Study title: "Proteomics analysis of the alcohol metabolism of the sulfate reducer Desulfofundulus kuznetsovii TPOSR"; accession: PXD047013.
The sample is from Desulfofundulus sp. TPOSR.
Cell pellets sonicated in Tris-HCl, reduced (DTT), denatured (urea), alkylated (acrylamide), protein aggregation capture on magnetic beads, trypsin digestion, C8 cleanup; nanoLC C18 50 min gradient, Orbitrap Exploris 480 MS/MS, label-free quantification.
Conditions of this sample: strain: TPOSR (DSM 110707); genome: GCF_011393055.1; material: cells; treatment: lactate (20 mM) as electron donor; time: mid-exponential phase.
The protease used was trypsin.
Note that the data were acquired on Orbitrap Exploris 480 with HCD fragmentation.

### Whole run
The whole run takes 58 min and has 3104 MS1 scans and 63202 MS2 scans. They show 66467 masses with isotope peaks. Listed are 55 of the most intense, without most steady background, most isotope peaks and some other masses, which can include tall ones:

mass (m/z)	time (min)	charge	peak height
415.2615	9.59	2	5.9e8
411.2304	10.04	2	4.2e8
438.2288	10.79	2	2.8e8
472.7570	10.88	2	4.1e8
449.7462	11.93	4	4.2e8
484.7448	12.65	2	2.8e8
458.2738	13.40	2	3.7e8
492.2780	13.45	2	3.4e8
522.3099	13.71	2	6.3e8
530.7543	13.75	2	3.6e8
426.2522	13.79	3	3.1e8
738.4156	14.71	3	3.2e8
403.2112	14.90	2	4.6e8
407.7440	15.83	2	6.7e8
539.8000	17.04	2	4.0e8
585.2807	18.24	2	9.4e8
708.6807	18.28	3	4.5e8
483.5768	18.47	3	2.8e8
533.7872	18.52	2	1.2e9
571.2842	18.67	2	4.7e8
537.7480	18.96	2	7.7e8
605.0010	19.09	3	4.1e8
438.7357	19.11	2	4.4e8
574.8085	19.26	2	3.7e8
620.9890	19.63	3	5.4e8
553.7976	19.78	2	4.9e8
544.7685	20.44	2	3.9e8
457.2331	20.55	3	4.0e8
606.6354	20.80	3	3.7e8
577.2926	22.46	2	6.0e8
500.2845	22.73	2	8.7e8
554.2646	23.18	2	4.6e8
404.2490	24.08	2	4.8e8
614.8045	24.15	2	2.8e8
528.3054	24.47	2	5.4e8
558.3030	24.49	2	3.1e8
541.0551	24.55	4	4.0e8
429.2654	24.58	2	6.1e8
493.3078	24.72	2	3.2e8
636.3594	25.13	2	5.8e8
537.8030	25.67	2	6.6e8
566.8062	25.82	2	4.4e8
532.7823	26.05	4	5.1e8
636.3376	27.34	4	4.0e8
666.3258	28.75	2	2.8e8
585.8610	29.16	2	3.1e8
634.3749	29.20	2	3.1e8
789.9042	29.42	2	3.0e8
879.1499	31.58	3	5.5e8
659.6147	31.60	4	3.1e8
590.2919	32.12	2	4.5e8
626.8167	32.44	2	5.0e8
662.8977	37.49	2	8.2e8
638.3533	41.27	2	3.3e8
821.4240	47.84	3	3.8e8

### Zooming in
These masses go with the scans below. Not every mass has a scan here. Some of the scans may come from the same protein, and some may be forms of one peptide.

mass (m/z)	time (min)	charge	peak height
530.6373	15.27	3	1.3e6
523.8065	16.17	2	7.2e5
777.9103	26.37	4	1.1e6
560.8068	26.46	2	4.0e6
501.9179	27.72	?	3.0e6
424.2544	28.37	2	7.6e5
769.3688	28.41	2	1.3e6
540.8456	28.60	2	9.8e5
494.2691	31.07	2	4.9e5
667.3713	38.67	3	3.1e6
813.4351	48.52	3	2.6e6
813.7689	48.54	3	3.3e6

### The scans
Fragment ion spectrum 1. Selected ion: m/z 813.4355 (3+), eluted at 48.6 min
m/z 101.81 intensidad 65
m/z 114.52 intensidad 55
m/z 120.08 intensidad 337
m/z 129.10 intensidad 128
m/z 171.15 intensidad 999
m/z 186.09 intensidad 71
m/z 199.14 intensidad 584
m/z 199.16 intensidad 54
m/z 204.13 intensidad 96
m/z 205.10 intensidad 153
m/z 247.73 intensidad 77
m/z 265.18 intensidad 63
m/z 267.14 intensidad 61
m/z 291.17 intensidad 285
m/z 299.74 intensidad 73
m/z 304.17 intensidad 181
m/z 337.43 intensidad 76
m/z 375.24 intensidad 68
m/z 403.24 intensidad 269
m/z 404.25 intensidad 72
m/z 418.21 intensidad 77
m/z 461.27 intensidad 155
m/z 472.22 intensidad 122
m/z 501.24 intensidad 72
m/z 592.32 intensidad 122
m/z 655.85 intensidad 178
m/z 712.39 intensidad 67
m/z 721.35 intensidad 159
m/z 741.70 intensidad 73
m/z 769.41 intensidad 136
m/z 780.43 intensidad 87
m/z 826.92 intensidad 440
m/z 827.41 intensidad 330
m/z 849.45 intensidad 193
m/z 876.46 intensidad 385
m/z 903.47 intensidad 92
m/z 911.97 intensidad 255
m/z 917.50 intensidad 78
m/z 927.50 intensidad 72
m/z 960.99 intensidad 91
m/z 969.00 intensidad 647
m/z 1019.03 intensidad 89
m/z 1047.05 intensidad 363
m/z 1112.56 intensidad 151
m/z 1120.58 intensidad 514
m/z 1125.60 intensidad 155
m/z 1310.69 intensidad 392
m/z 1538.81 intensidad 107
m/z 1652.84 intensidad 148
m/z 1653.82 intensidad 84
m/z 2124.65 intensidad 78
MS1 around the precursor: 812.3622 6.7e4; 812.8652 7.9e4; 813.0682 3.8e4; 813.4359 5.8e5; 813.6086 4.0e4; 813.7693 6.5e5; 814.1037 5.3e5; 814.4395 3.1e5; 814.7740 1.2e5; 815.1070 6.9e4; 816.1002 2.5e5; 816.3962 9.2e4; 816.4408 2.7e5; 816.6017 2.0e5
Best hit: VVFGVNAVDNIGQYIKEMGISGK 0.99
Source protein: Iron-containing alcohol dehydrogenase (GFC01_10190, A0A6N7IR89, Desulfofundulus thermobenzoicus)
Ion assignments:
120.08: F immonium
129.10: y1-18
171.15: a2
186.09: internal NA
199.14: b2
204.13: y2
205.10: internal FG
291.17: y3
304.17: internal VFG
375.24: a4
403.24: b4
404.25: y4
418.21: internal FGVN
461.27: y5
592.32: y6
655.85: y12^2
712.39: y13^2
721.35: y7
769.41: y14^2
826.92: y15^2
849.45: y8
876.46: y16^2
903.47: y17-17^2
911.97: y17^2
969.00: y18^2
1047.05: y20^2
1120.58: y21^2
1125.60: y10
1310.69: y12
1652.84: y15

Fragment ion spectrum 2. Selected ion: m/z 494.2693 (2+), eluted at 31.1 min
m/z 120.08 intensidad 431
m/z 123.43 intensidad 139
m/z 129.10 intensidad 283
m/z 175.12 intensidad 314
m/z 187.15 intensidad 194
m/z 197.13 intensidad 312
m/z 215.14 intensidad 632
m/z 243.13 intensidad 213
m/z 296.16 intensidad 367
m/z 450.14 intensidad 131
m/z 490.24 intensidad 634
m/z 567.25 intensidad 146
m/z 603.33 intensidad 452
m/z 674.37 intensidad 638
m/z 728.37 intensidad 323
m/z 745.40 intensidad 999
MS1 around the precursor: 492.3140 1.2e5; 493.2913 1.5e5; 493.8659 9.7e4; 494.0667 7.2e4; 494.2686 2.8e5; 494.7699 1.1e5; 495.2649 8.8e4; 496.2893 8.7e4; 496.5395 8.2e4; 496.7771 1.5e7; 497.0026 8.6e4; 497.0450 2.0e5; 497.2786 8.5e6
Best hit: ELAALWER 0.99
Source protein: Uncharacterized protein (SAMN02745219_00202, A0A1M6AMB8, Desulfofundulus thermosubterraneus)
Ion assignments:
175.12: y1
215.14: a2
243.13: b2
296.16: b3-18
490.24: y3
603.33: y4
674.37: y5
728.37: y6-17
745.40: y6

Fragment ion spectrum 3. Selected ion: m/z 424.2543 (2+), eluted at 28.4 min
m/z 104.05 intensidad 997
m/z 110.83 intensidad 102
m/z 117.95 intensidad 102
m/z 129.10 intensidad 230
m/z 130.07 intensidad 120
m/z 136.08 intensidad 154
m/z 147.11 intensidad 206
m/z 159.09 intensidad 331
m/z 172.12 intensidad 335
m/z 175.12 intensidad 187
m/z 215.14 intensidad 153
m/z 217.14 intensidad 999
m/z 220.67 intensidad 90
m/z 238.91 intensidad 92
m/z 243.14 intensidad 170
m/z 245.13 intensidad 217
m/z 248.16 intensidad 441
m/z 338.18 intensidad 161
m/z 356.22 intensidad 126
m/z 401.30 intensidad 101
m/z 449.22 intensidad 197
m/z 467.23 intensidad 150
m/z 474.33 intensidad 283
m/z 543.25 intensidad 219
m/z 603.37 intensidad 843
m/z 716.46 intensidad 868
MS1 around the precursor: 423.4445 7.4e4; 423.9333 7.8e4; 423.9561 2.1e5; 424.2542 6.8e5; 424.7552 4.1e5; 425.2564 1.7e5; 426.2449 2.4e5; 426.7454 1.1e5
Best hit: MLELLTK 0.98
Source protein: NADH-quinone oxidoreductase subunit F (SAMN02745219_02957, A0A1M6KRM0, Desulfofundulus thermosubterraneus)
Ion assignments:
104.05: M immonium
129.10: y1-18
147.11: y1
215.14: internal LT
217.14: a2
243.14: internal LE
245.13: b2
248.16: y2
356.22: internal LEL
474.33: y4
603.37: y5
716.46: y6

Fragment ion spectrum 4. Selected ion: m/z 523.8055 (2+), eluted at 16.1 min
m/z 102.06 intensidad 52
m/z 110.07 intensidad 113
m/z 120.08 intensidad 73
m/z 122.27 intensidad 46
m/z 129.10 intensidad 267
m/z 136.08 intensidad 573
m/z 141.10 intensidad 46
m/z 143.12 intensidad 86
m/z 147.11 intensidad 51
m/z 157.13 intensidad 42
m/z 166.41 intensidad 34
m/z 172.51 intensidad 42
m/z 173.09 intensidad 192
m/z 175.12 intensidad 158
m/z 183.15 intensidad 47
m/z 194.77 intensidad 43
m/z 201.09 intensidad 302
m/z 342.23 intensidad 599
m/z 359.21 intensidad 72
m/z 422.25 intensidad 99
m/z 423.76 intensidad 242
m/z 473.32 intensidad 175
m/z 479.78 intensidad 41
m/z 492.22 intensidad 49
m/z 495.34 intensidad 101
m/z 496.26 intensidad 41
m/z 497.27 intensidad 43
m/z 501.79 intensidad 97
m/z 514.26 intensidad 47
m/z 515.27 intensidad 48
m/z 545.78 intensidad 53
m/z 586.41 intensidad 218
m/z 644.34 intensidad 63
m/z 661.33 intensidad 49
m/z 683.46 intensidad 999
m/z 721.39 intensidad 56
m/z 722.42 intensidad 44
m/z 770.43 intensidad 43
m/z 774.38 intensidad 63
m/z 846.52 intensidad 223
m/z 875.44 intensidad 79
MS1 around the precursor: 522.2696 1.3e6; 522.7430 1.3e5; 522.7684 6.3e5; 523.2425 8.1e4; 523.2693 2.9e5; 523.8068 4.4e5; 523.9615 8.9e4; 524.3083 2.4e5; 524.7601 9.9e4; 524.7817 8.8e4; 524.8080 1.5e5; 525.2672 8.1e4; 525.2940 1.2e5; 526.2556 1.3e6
Best hit: AEYPLAVKR 0.98
Source protein: NADH-quinone oxidoreductase subunit F (SAMN02745219_02957, A0A1M6KRM0, Desulfofundulus thermosubterraneus)
Ion assignments:
102.06: E immonium
136.08: Y immonium
173.09: a2
175.12: y1
201.09: b2
342.23: y6^2
423.76: y7^2
473.32: y4
479.78: y8-17^2
586.41: y5
683.46: y6
846.52: y7

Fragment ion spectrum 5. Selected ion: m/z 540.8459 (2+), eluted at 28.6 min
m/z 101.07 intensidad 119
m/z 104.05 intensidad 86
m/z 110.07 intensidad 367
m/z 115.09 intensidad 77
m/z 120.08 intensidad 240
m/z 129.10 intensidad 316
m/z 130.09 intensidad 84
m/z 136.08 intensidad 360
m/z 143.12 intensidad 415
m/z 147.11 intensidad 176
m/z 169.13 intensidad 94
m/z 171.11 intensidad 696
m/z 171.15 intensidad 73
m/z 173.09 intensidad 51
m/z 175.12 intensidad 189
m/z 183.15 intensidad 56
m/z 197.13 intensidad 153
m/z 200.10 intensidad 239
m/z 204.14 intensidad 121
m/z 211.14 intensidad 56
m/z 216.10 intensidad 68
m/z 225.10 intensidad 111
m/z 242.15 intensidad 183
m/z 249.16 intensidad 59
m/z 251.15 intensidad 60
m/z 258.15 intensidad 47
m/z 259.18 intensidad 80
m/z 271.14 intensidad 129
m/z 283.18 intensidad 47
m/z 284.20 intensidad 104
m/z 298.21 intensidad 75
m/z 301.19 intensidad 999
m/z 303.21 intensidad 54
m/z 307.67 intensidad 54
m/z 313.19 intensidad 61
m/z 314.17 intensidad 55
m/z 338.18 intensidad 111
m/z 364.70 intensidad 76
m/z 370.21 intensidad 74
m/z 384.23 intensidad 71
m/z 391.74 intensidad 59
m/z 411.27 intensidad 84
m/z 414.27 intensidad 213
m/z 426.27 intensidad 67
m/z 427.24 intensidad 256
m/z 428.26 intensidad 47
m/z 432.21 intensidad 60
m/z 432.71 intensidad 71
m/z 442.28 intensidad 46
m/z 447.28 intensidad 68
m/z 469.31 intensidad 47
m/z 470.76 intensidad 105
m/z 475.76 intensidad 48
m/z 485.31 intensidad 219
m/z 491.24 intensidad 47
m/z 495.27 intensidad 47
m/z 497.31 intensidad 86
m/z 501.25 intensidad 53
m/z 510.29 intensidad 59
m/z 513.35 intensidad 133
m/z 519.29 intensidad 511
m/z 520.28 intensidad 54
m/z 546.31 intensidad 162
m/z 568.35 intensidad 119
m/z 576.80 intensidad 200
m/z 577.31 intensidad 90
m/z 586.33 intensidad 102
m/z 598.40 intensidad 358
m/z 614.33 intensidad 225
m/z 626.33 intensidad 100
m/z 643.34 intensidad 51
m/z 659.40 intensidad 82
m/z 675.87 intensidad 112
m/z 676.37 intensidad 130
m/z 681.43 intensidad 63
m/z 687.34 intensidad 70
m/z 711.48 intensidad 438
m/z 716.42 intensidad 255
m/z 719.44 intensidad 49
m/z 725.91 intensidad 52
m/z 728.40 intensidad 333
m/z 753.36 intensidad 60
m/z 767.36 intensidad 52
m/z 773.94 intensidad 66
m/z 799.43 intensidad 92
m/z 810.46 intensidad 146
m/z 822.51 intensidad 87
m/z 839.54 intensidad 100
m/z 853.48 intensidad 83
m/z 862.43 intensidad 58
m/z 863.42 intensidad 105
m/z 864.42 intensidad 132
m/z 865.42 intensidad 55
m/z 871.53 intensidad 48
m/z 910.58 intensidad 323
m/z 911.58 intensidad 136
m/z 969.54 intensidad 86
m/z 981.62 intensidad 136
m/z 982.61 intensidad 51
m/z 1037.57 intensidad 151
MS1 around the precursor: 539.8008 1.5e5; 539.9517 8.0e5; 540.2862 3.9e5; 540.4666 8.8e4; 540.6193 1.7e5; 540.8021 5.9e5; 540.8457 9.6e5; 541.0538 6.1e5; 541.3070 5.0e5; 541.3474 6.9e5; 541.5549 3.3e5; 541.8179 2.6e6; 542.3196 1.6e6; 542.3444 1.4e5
Best hit: VAAQLLALPGK 0.99
Source protein: Iron-containing alcohol dehydrogenase (GFC01_10190, A0A6N7IR89, Desulfofundulus thermobenzoicus)
Ion assignments:
101.07: Q immonium
129.10: y1-18
130.09: y1-17
143.12: a2
147.11: y1
171.11: b2
204.14: y2
242.15: b3
271.14: internal AAQ
283.18: y3-18
298.21: internal LLA
301.19: y3
313.19: internal AQL
370.21: b4
384.23: internal AAQL
414.27: y4
426.27: internal AQLL
447.28: y9-17^2
485.31: y5
598.40: y6
711.48: y7
822.51: y8-17
839.54: y8
910.58: y9
981.62: y10

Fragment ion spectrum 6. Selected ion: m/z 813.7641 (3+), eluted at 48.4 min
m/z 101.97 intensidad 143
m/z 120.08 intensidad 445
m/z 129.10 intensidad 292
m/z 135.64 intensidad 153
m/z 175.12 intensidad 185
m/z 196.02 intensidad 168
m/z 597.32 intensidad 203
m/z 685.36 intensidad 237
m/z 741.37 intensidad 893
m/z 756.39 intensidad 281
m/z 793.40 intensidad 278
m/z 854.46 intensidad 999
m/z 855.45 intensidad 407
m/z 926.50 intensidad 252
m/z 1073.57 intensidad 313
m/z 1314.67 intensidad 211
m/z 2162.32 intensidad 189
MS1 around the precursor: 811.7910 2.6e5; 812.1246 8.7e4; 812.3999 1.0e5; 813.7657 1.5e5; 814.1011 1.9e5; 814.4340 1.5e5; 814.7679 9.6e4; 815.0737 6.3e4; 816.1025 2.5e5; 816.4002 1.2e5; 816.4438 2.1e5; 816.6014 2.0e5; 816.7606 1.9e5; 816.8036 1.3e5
Best hit: KAVADAEALGFLGDNILGSGFAFR 0.90
Source protein: NADH-quinone oxidoreductase subunit F (SAMN02745219_02957, A0A1M6KRM0, Desulfofundulus thermosubterraneus)
Ion assignments:
120.08: F immonium
175.12: y1
597.32: y5
685.36: b7
741.37: y7
756.39: b8
854.46: y8
926.50: b10
1073.57: b11

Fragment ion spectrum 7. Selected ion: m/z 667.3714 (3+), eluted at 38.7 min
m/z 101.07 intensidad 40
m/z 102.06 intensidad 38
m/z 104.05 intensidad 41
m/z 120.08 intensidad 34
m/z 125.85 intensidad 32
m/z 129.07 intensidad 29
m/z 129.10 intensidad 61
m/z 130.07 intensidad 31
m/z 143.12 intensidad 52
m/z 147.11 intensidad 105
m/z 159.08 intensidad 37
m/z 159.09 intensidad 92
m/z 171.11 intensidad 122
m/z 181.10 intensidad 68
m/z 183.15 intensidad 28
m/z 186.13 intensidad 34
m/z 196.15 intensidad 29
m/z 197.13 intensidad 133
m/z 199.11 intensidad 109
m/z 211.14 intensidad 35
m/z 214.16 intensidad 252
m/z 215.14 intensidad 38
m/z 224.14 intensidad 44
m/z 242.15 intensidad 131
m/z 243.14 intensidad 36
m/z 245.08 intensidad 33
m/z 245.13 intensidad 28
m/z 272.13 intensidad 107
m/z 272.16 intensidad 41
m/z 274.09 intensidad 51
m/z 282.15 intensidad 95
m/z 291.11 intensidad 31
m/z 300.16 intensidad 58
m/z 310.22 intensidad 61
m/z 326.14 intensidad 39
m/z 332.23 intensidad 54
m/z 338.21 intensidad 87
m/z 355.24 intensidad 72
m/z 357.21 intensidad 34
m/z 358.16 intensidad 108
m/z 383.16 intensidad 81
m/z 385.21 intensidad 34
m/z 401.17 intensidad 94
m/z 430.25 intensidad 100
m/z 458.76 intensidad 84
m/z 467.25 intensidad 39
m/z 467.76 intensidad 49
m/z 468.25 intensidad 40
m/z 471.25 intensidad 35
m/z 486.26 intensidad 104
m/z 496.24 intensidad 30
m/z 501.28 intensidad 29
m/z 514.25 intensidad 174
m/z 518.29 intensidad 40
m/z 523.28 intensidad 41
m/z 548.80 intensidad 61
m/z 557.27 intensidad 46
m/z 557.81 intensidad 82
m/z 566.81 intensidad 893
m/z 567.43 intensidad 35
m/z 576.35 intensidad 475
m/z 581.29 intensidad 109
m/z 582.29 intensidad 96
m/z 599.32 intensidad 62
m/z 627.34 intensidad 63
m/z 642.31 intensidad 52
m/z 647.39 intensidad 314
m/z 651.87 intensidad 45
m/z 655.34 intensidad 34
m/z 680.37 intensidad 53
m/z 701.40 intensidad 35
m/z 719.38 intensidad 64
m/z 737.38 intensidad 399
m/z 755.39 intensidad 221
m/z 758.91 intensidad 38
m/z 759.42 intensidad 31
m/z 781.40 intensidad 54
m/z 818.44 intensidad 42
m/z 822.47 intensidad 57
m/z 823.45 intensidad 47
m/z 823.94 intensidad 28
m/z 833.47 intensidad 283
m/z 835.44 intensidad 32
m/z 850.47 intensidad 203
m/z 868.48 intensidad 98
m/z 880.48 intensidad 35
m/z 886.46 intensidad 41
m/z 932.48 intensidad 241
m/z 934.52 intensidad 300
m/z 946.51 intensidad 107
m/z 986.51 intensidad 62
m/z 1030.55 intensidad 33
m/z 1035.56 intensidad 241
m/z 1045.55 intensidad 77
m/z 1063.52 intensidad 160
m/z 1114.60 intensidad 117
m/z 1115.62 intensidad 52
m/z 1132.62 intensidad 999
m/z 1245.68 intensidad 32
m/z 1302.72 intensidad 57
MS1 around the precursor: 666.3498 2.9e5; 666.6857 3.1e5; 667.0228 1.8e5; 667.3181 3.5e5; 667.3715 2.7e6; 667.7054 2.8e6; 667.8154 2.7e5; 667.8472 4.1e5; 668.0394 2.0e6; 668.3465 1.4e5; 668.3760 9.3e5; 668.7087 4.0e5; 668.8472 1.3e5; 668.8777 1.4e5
Best hit: QLLEDVGLPTTWAPFGKK 0.99
Source protein: a variant or close relative of Iron-containing alcohol dehydrogenase (GFC01_10190, A0A6N7IR89, Desulfofundulus thermobenzoicus)
Ion assignments:
101.07: a1
102.06: E immonium
120.08: F immonium
129.10: y1-18
143.12: internal GL-28
147.11: y1
159.09: W immonium
171.11: internal GL
181.10: internal PT-18
183.15: internal LP-28
186.13: internal GK
199.11: internal PT
211.14: internal LP
214.16: a2
215.14: internal LE-28
224.14: b2-18
242.15: b2
243.14: internal LE
245.08: internal ED
272.13: internal DVG
282.15: internal PTT-18
300.16: internal PTT
332.23: y3
338.21: b3-17
355.24: b3
358.16: internal LED
385.21: internal DVGL
401.17: internal EDVG
430.25: internal PFGK
458.76: y8-18^2
467.25: b4-17
467.76: y8^2
518.29: y9^2
557.27: internal PTTWA
557.81: y10-18^2
566.81: y10^2
576.35: y5
581.29: b5-18
647.39: y6
651.87: y12^2
680.37: b6-18
701.40: y13^2
737.38: b7-18
755.39: b7
758.91: y14^2
833.47: y7
850.47: b8-18
868.48: b8
934.52: y8
1035.56: y9
1114.60: y10-18
1132.62: y10
1302.72: y12

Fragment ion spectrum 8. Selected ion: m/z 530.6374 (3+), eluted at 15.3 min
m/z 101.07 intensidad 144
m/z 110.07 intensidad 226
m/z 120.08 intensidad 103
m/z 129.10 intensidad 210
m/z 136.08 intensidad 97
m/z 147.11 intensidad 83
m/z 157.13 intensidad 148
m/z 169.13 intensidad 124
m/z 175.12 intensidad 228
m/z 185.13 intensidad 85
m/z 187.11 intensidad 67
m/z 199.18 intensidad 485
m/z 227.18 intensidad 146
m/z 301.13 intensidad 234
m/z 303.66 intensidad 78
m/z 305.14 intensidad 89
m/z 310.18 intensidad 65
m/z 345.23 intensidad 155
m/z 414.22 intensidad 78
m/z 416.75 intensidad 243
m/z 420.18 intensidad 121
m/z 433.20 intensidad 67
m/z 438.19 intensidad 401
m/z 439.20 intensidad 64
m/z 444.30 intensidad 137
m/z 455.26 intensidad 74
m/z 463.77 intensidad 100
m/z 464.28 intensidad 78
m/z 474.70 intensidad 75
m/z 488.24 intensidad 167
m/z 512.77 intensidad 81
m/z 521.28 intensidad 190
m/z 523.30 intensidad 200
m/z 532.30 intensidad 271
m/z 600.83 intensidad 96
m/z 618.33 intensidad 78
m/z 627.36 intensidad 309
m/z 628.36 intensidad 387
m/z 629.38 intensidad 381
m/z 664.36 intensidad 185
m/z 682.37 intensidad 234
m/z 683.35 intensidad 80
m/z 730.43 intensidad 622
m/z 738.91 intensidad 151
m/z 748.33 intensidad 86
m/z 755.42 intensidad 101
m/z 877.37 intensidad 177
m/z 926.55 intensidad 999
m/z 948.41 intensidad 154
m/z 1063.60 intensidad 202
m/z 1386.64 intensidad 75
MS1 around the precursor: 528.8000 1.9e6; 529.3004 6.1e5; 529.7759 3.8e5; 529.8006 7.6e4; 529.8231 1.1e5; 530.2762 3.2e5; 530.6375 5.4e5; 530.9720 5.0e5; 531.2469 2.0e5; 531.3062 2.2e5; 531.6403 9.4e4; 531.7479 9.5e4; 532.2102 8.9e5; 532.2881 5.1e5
Best hit: LLYHHPVTGQVVAR 0.99
Source protein: NADH-quinone oxidoreductase subunit F (SAMN02745219_02957, A0A1M6KRM0, Desulfofundulus thermosubterraneus)
Ion assignments:
101.07: Q immonium
110.07: H immonium
136.08: Y immonium
175.12: y1
199.18: a2
227.18: b2
301.13: internal YH
345.23: y3
438.19: internal YHH
444.30: y4
455.26: y9-17^2
463.77: y9^2
523.30: y10-18^2
532.30: y10^2
600.83: y11^2
629.38: y6
664.36: b5
682.37: y12^2
730.43: y7
738.91: y13^2
926.55: y9
1063.60: y10

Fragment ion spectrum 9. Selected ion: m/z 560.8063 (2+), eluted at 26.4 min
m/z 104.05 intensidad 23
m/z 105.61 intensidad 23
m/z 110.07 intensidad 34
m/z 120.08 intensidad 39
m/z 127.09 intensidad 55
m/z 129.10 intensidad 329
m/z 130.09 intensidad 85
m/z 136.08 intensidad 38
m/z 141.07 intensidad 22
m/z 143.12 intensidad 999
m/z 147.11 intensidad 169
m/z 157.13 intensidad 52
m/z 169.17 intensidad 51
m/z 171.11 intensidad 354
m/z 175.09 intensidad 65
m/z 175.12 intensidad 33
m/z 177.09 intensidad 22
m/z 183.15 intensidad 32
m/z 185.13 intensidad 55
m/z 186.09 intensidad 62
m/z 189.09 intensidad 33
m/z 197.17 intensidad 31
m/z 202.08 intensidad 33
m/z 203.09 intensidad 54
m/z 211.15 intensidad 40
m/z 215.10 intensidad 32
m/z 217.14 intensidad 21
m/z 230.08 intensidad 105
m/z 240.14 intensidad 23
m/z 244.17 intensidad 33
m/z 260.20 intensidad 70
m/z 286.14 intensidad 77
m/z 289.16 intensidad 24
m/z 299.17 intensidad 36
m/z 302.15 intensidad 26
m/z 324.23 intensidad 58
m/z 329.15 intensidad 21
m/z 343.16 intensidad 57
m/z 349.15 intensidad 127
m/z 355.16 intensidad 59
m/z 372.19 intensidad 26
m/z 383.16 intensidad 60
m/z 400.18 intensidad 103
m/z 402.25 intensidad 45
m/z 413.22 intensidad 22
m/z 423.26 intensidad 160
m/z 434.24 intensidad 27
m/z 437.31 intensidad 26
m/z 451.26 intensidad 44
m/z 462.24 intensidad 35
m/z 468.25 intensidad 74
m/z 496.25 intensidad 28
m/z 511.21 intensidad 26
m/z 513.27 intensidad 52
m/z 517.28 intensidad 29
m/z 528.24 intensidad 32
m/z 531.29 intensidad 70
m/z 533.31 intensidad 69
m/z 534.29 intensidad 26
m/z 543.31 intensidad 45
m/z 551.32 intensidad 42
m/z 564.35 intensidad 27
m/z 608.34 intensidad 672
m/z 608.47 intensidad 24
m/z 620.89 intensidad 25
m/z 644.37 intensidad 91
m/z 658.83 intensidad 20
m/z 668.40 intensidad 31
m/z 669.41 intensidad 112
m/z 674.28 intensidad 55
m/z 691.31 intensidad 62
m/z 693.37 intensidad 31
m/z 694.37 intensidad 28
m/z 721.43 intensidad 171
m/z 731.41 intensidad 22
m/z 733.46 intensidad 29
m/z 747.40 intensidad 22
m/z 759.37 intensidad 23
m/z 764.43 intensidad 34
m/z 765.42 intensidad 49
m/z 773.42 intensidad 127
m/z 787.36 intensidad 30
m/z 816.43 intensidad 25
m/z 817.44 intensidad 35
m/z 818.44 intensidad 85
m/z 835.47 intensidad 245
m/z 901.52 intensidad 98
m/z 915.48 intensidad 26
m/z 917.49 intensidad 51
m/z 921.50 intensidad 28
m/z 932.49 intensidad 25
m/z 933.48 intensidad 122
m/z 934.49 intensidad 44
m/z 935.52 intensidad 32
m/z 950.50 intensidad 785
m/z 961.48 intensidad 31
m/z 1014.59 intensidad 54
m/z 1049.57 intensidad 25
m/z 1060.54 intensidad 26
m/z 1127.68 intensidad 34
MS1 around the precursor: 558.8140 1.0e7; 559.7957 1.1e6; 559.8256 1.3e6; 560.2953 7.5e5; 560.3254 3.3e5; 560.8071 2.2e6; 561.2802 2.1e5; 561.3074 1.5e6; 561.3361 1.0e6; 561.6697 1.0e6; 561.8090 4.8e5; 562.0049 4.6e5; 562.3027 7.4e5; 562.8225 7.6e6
Best hit: AVDNIGQYIK 0.99
Source protein: Iron-containing alcohol dehydrogenase (GFC01_10190, A0A6N7IR89, Desulfofundulus thermobenzoicus)
Ion assignments:
129.10: y1-18
130.09: y1-17
136.08: Y immonium
143.12: a2
147.11: y1
171.11: b2
186.09: internal GQ
202.08: internal DN-28
215.10: internal VD
230.08: internal DN
260.20: y2
286.14: b3
299.17: internal IGQ
329.15: internal VDN
343.16: internal DNI
349.15: internal GQY
372.19: a4
383.16: b4-17
400.18: b4
423.26: y3
462.24: internal IGQY
496.25: b5-17
513.27: b5
533.31: y4-18
534.29: y4-17
551.32: y4
608.34: y5
721.43: y6
818.44: y7-17
835.47: y7
932.49: y8-18
933.48: y8-17
950.50: y8
1049.57: y9

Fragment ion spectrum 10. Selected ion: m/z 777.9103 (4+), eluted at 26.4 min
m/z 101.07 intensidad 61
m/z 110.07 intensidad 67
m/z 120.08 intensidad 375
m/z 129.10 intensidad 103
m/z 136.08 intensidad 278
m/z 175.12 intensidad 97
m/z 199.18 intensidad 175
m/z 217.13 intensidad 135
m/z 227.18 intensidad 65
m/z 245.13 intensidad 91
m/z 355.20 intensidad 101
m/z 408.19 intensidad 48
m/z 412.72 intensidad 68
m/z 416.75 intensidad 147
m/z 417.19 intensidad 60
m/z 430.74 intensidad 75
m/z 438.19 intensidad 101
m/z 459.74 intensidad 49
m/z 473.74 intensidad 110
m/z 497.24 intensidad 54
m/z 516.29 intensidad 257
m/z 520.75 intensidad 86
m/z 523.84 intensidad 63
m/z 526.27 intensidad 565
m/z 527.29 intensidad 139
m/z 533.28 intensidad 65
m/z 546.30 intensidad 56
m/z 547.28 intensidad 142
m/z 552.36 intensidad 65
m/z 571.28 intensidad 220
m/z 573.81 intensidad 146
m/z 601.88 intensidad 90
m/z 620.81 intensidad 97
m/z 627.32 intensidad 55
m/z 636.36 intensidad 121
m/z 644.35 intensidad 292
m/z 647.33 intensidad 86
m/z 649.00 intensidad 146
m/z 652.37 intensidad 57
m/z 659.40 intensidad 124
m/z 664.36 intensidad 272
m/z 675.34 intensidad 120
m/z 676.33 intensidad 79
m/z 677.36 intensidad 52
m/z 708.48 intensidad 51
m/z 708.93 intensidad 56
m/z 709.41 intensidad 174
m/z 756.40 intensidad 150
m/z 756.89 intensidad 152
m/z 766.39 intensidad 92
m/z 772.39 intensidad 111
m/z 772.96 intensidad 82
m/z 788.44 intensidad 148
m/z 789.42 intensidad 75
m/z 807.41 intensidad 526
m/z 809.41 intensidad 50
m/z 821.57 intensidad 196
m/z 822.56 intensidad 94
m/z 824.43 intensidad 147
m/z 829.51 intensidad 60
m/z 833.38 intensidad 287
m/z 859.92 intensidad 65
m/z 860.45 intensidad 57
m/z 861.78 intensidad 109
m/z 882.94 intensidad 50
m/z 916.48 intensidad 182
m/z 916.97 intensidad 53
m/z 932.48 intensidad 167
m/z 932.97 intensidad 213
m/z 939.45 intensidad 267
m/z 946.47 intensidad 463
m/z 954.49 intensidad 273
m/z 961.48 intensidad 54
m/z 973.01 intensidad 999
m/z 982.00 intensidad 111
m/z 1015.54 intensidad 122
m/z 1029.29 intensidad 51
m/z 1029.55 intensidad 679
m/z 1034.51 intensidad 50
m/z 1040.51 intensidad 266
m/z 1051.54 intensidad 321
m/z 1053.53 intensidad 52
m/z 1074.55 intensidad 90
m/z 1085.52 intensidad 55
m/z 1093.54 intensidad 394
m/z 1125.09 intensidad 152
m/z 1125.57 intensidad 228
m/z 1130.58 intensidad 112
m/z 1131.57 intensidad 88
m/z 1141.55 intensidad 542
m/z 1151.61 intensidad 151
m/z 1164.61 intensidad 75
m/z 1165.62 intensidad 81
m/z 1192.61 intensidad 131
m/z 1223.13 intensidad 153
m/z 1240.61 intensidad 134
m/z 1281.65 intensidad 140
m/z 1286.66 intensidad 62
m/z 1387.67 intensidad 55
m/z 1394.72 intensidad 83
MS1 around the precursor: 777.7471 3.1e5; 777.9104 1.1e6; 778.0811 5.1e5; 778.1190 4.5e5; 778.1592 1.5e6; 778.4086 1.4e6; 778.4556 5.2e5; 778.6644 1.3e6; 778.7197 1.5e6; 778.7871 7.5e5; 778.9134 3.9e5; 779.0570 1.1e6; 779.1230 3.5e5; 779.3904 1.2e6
Relative to scan 8, this peptide measures about 1518.72 Da heavier. Recurring here: scan 8's b2, b5 and y1. Moved by the same mass, divided by the ion's charge: that scan's y9^2 to 1223.13 (y21^2 here).
Best hit: LLYHHPVTGQVVAREEDIPFYQNQVR 0.99
Source protein: NADH-quinone oxidoreductase subunit F (SAMN02745219_02957, A0A1M6KRM0, Desulfofundulus thermosubterraneus)
Ion assignments:
101.07: Q immonium
110.07: H immonium
120.08: F immonium
136.08: Y immonium
175.12: y1
199.18: a2
217.13: internal PF-28
227.18: b2
245.13: internal PF
408.19: internal PFY
430.74: b7^2
438.19: internal YHH
516.29: y4
526.27: y8^2
573.81: b10^2
627.32: y5-17
636.36: a5
644.35: y5
649.00: b17^3
664.36: b5
807.41: y6
882.94: y14^2
932.48: y15^2
954.49: y7
961.48: y24^3
973.01: b17^2
982.00: y16^2
1029.55: b18^2
1034.51: y8-17
1051.54: y8
1074.55: y18^2
1125.09: y19^2
1151.61: b20^2
1164.61: y9
1165.62: y9 13C
1223.13: y21^2

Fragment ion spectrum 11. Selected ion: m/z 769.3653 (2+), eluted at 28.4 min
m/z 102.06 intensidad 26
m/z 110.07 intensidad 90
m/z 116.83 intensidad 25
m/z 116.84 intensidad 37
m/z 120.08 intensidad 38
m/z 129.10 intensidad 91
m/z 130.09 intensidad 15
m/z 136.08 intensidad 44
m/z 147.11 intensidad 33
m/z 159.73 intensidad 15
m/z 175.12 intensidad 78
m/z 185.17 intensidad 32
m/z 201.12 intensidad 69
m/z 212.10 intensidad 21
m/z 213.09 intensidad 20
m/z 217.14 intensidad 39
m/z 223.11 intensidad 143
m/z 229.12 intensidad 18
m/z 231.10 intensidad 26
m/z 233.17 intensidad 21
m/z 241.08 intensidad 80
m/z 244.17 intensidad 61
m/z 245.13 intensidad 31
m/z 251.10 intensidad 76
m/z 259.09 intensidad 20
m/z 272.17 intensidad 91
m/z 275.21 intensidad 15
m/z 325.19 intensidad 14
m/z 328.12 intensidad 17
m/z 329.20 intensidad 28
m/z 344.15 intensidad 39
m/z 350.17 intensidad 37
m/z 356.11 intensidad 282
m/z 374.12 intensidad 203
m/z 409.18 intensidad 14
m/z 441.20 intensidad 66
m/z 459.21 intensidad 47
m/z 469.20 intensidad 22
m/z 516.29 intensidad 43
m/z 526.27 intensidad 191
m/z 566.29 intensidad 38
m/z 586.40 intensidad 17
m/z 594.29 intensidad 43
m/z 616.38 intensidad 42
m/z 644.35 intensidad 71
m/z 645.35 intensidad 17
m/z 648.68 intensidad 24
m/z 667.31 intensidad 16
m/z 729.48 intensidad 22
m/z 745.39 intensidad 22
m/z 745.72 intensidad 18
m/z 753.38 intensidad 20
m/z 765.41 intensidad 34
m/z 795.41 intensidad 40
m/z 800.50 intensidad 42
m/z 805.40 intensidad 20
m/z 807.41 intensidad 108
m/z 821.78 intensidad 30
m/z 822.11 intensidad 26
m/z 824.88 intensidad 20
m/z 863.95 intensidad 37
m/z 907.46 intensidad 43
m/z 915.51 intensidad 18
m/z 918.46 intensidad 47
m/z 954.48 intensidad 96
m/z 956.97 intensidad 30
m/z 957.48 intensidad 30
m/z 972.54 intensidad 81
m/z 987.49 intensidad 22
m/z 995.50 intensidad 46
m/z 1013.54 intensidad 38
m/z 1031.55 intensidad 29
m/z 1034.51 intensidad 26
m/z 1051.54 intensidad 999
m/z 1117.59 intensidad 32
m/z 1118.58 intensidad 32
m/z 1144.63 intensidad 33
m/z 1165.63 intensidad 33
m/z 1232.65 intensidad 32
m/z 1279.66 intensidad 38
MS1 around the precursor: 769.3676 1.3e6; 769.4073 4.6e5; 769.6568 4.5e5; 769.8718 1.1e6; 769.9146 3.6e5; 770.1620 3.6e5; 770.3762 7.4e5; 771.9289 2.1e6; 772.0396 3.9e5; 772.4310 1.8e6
Against scan 10, the neutral mass is about 1570.90 Da lighter. The peaks in common include scan 10's y1, y4, y5, y6, y7, y8 and y8^2.
Best hit: EEDIPFYQNQVR 0.90
Source protein: NADH-quinone oxidoreductase subunit F (SAMN02745219_02957, A0A1M6KRM0, Desulfofundulus thermosubterraneus)
Ion assignments:
102.06: a1
120.08: F immonium
136.08: Y immonium
175.12: y1
201.12: internal DI-28
217.14: internal PF-28
229.12: internal DI
231.10: a2
241.08: b2-18
245.13: internal PF
259.09: b2
356.11: b3-18
374.12: b3
469.20: b4-18
516.29: y4
526.27: y8^2
644.35: y5
807.41: y6
954.48: y7
1034.51: y8-17
1051.54: y8
1279.66: y10

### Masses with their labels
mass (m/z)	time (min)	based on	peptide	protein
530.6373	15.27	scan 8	LLYHHPVTGQVVAR	NADH-quinone oxidoreductase subunit F (A0A1M6KRM0)
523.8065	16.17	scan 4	AEYPLAVKR	NADH-quinone oxidoreductase subunit F (A0A1M6KRM0)
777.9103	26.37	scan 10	LLYHHPVTGQVVAREEDIPFYQNQVR	NADH-quinone oxidoreductase subunit F (A0A1M6KRM0)
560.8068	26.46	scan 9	AVDNIGQYIK	Iron-containing alcohol dehydrogenase (A0A6N7IR89)
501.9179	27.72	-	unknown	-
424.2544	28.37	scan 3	MLELLTK	NADH-quinone oxidoreductase subunit F (A0A1M6KRM0)
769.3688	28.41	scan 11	EEDIPFYQNQVR	NADH-quinone oxidoreductase subunit F (A0A1M6KRM0)
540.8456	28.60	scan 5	VAAQLLALPGK	Iron-containing alcohol dehydrogenase (A0A6N7IR89)
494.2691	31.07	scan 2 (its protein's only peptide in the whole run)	ELAALWER	Uncharacterized protein (A0A1M6AMB8) (rests on one peptide)
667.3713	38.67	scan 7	QLLEDVGLPTTWAPFGKK	a variant or close relative of Iron-containing alcohol dehydrogenase (A0A6N7IR89)
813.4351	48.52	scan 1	VVFGVNAVDNIGQYIKEMGISGK	Iron-containing alcohol dehydrogenase (A0A6N7IR89)
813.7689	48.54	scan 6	KAVADAEALGFLGDNILGSGFAFR	NADH-quinone oxidoreductase subunit F (A0A1M6KRM0)

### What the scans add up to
- Scans 1, 5, 7 and 9: 4 peptides of Iron-containing alcohol dehydrogenase (GFC01_10190, A0A6N7IR89, Desulfofundulus thermobenzoicus) or of its close relatives.
- Scans 3, 4, 6, 8, 10 and 11: 6 peptides of NADH-quinone oxidoreductase subunit F (SAMN02745219_02957, A0A1M6KRM0, Desulfofundulus thermosubterraneus). These scans cover residues 121-146, 267-275, 278-301 and 497-503 of its 626 residues.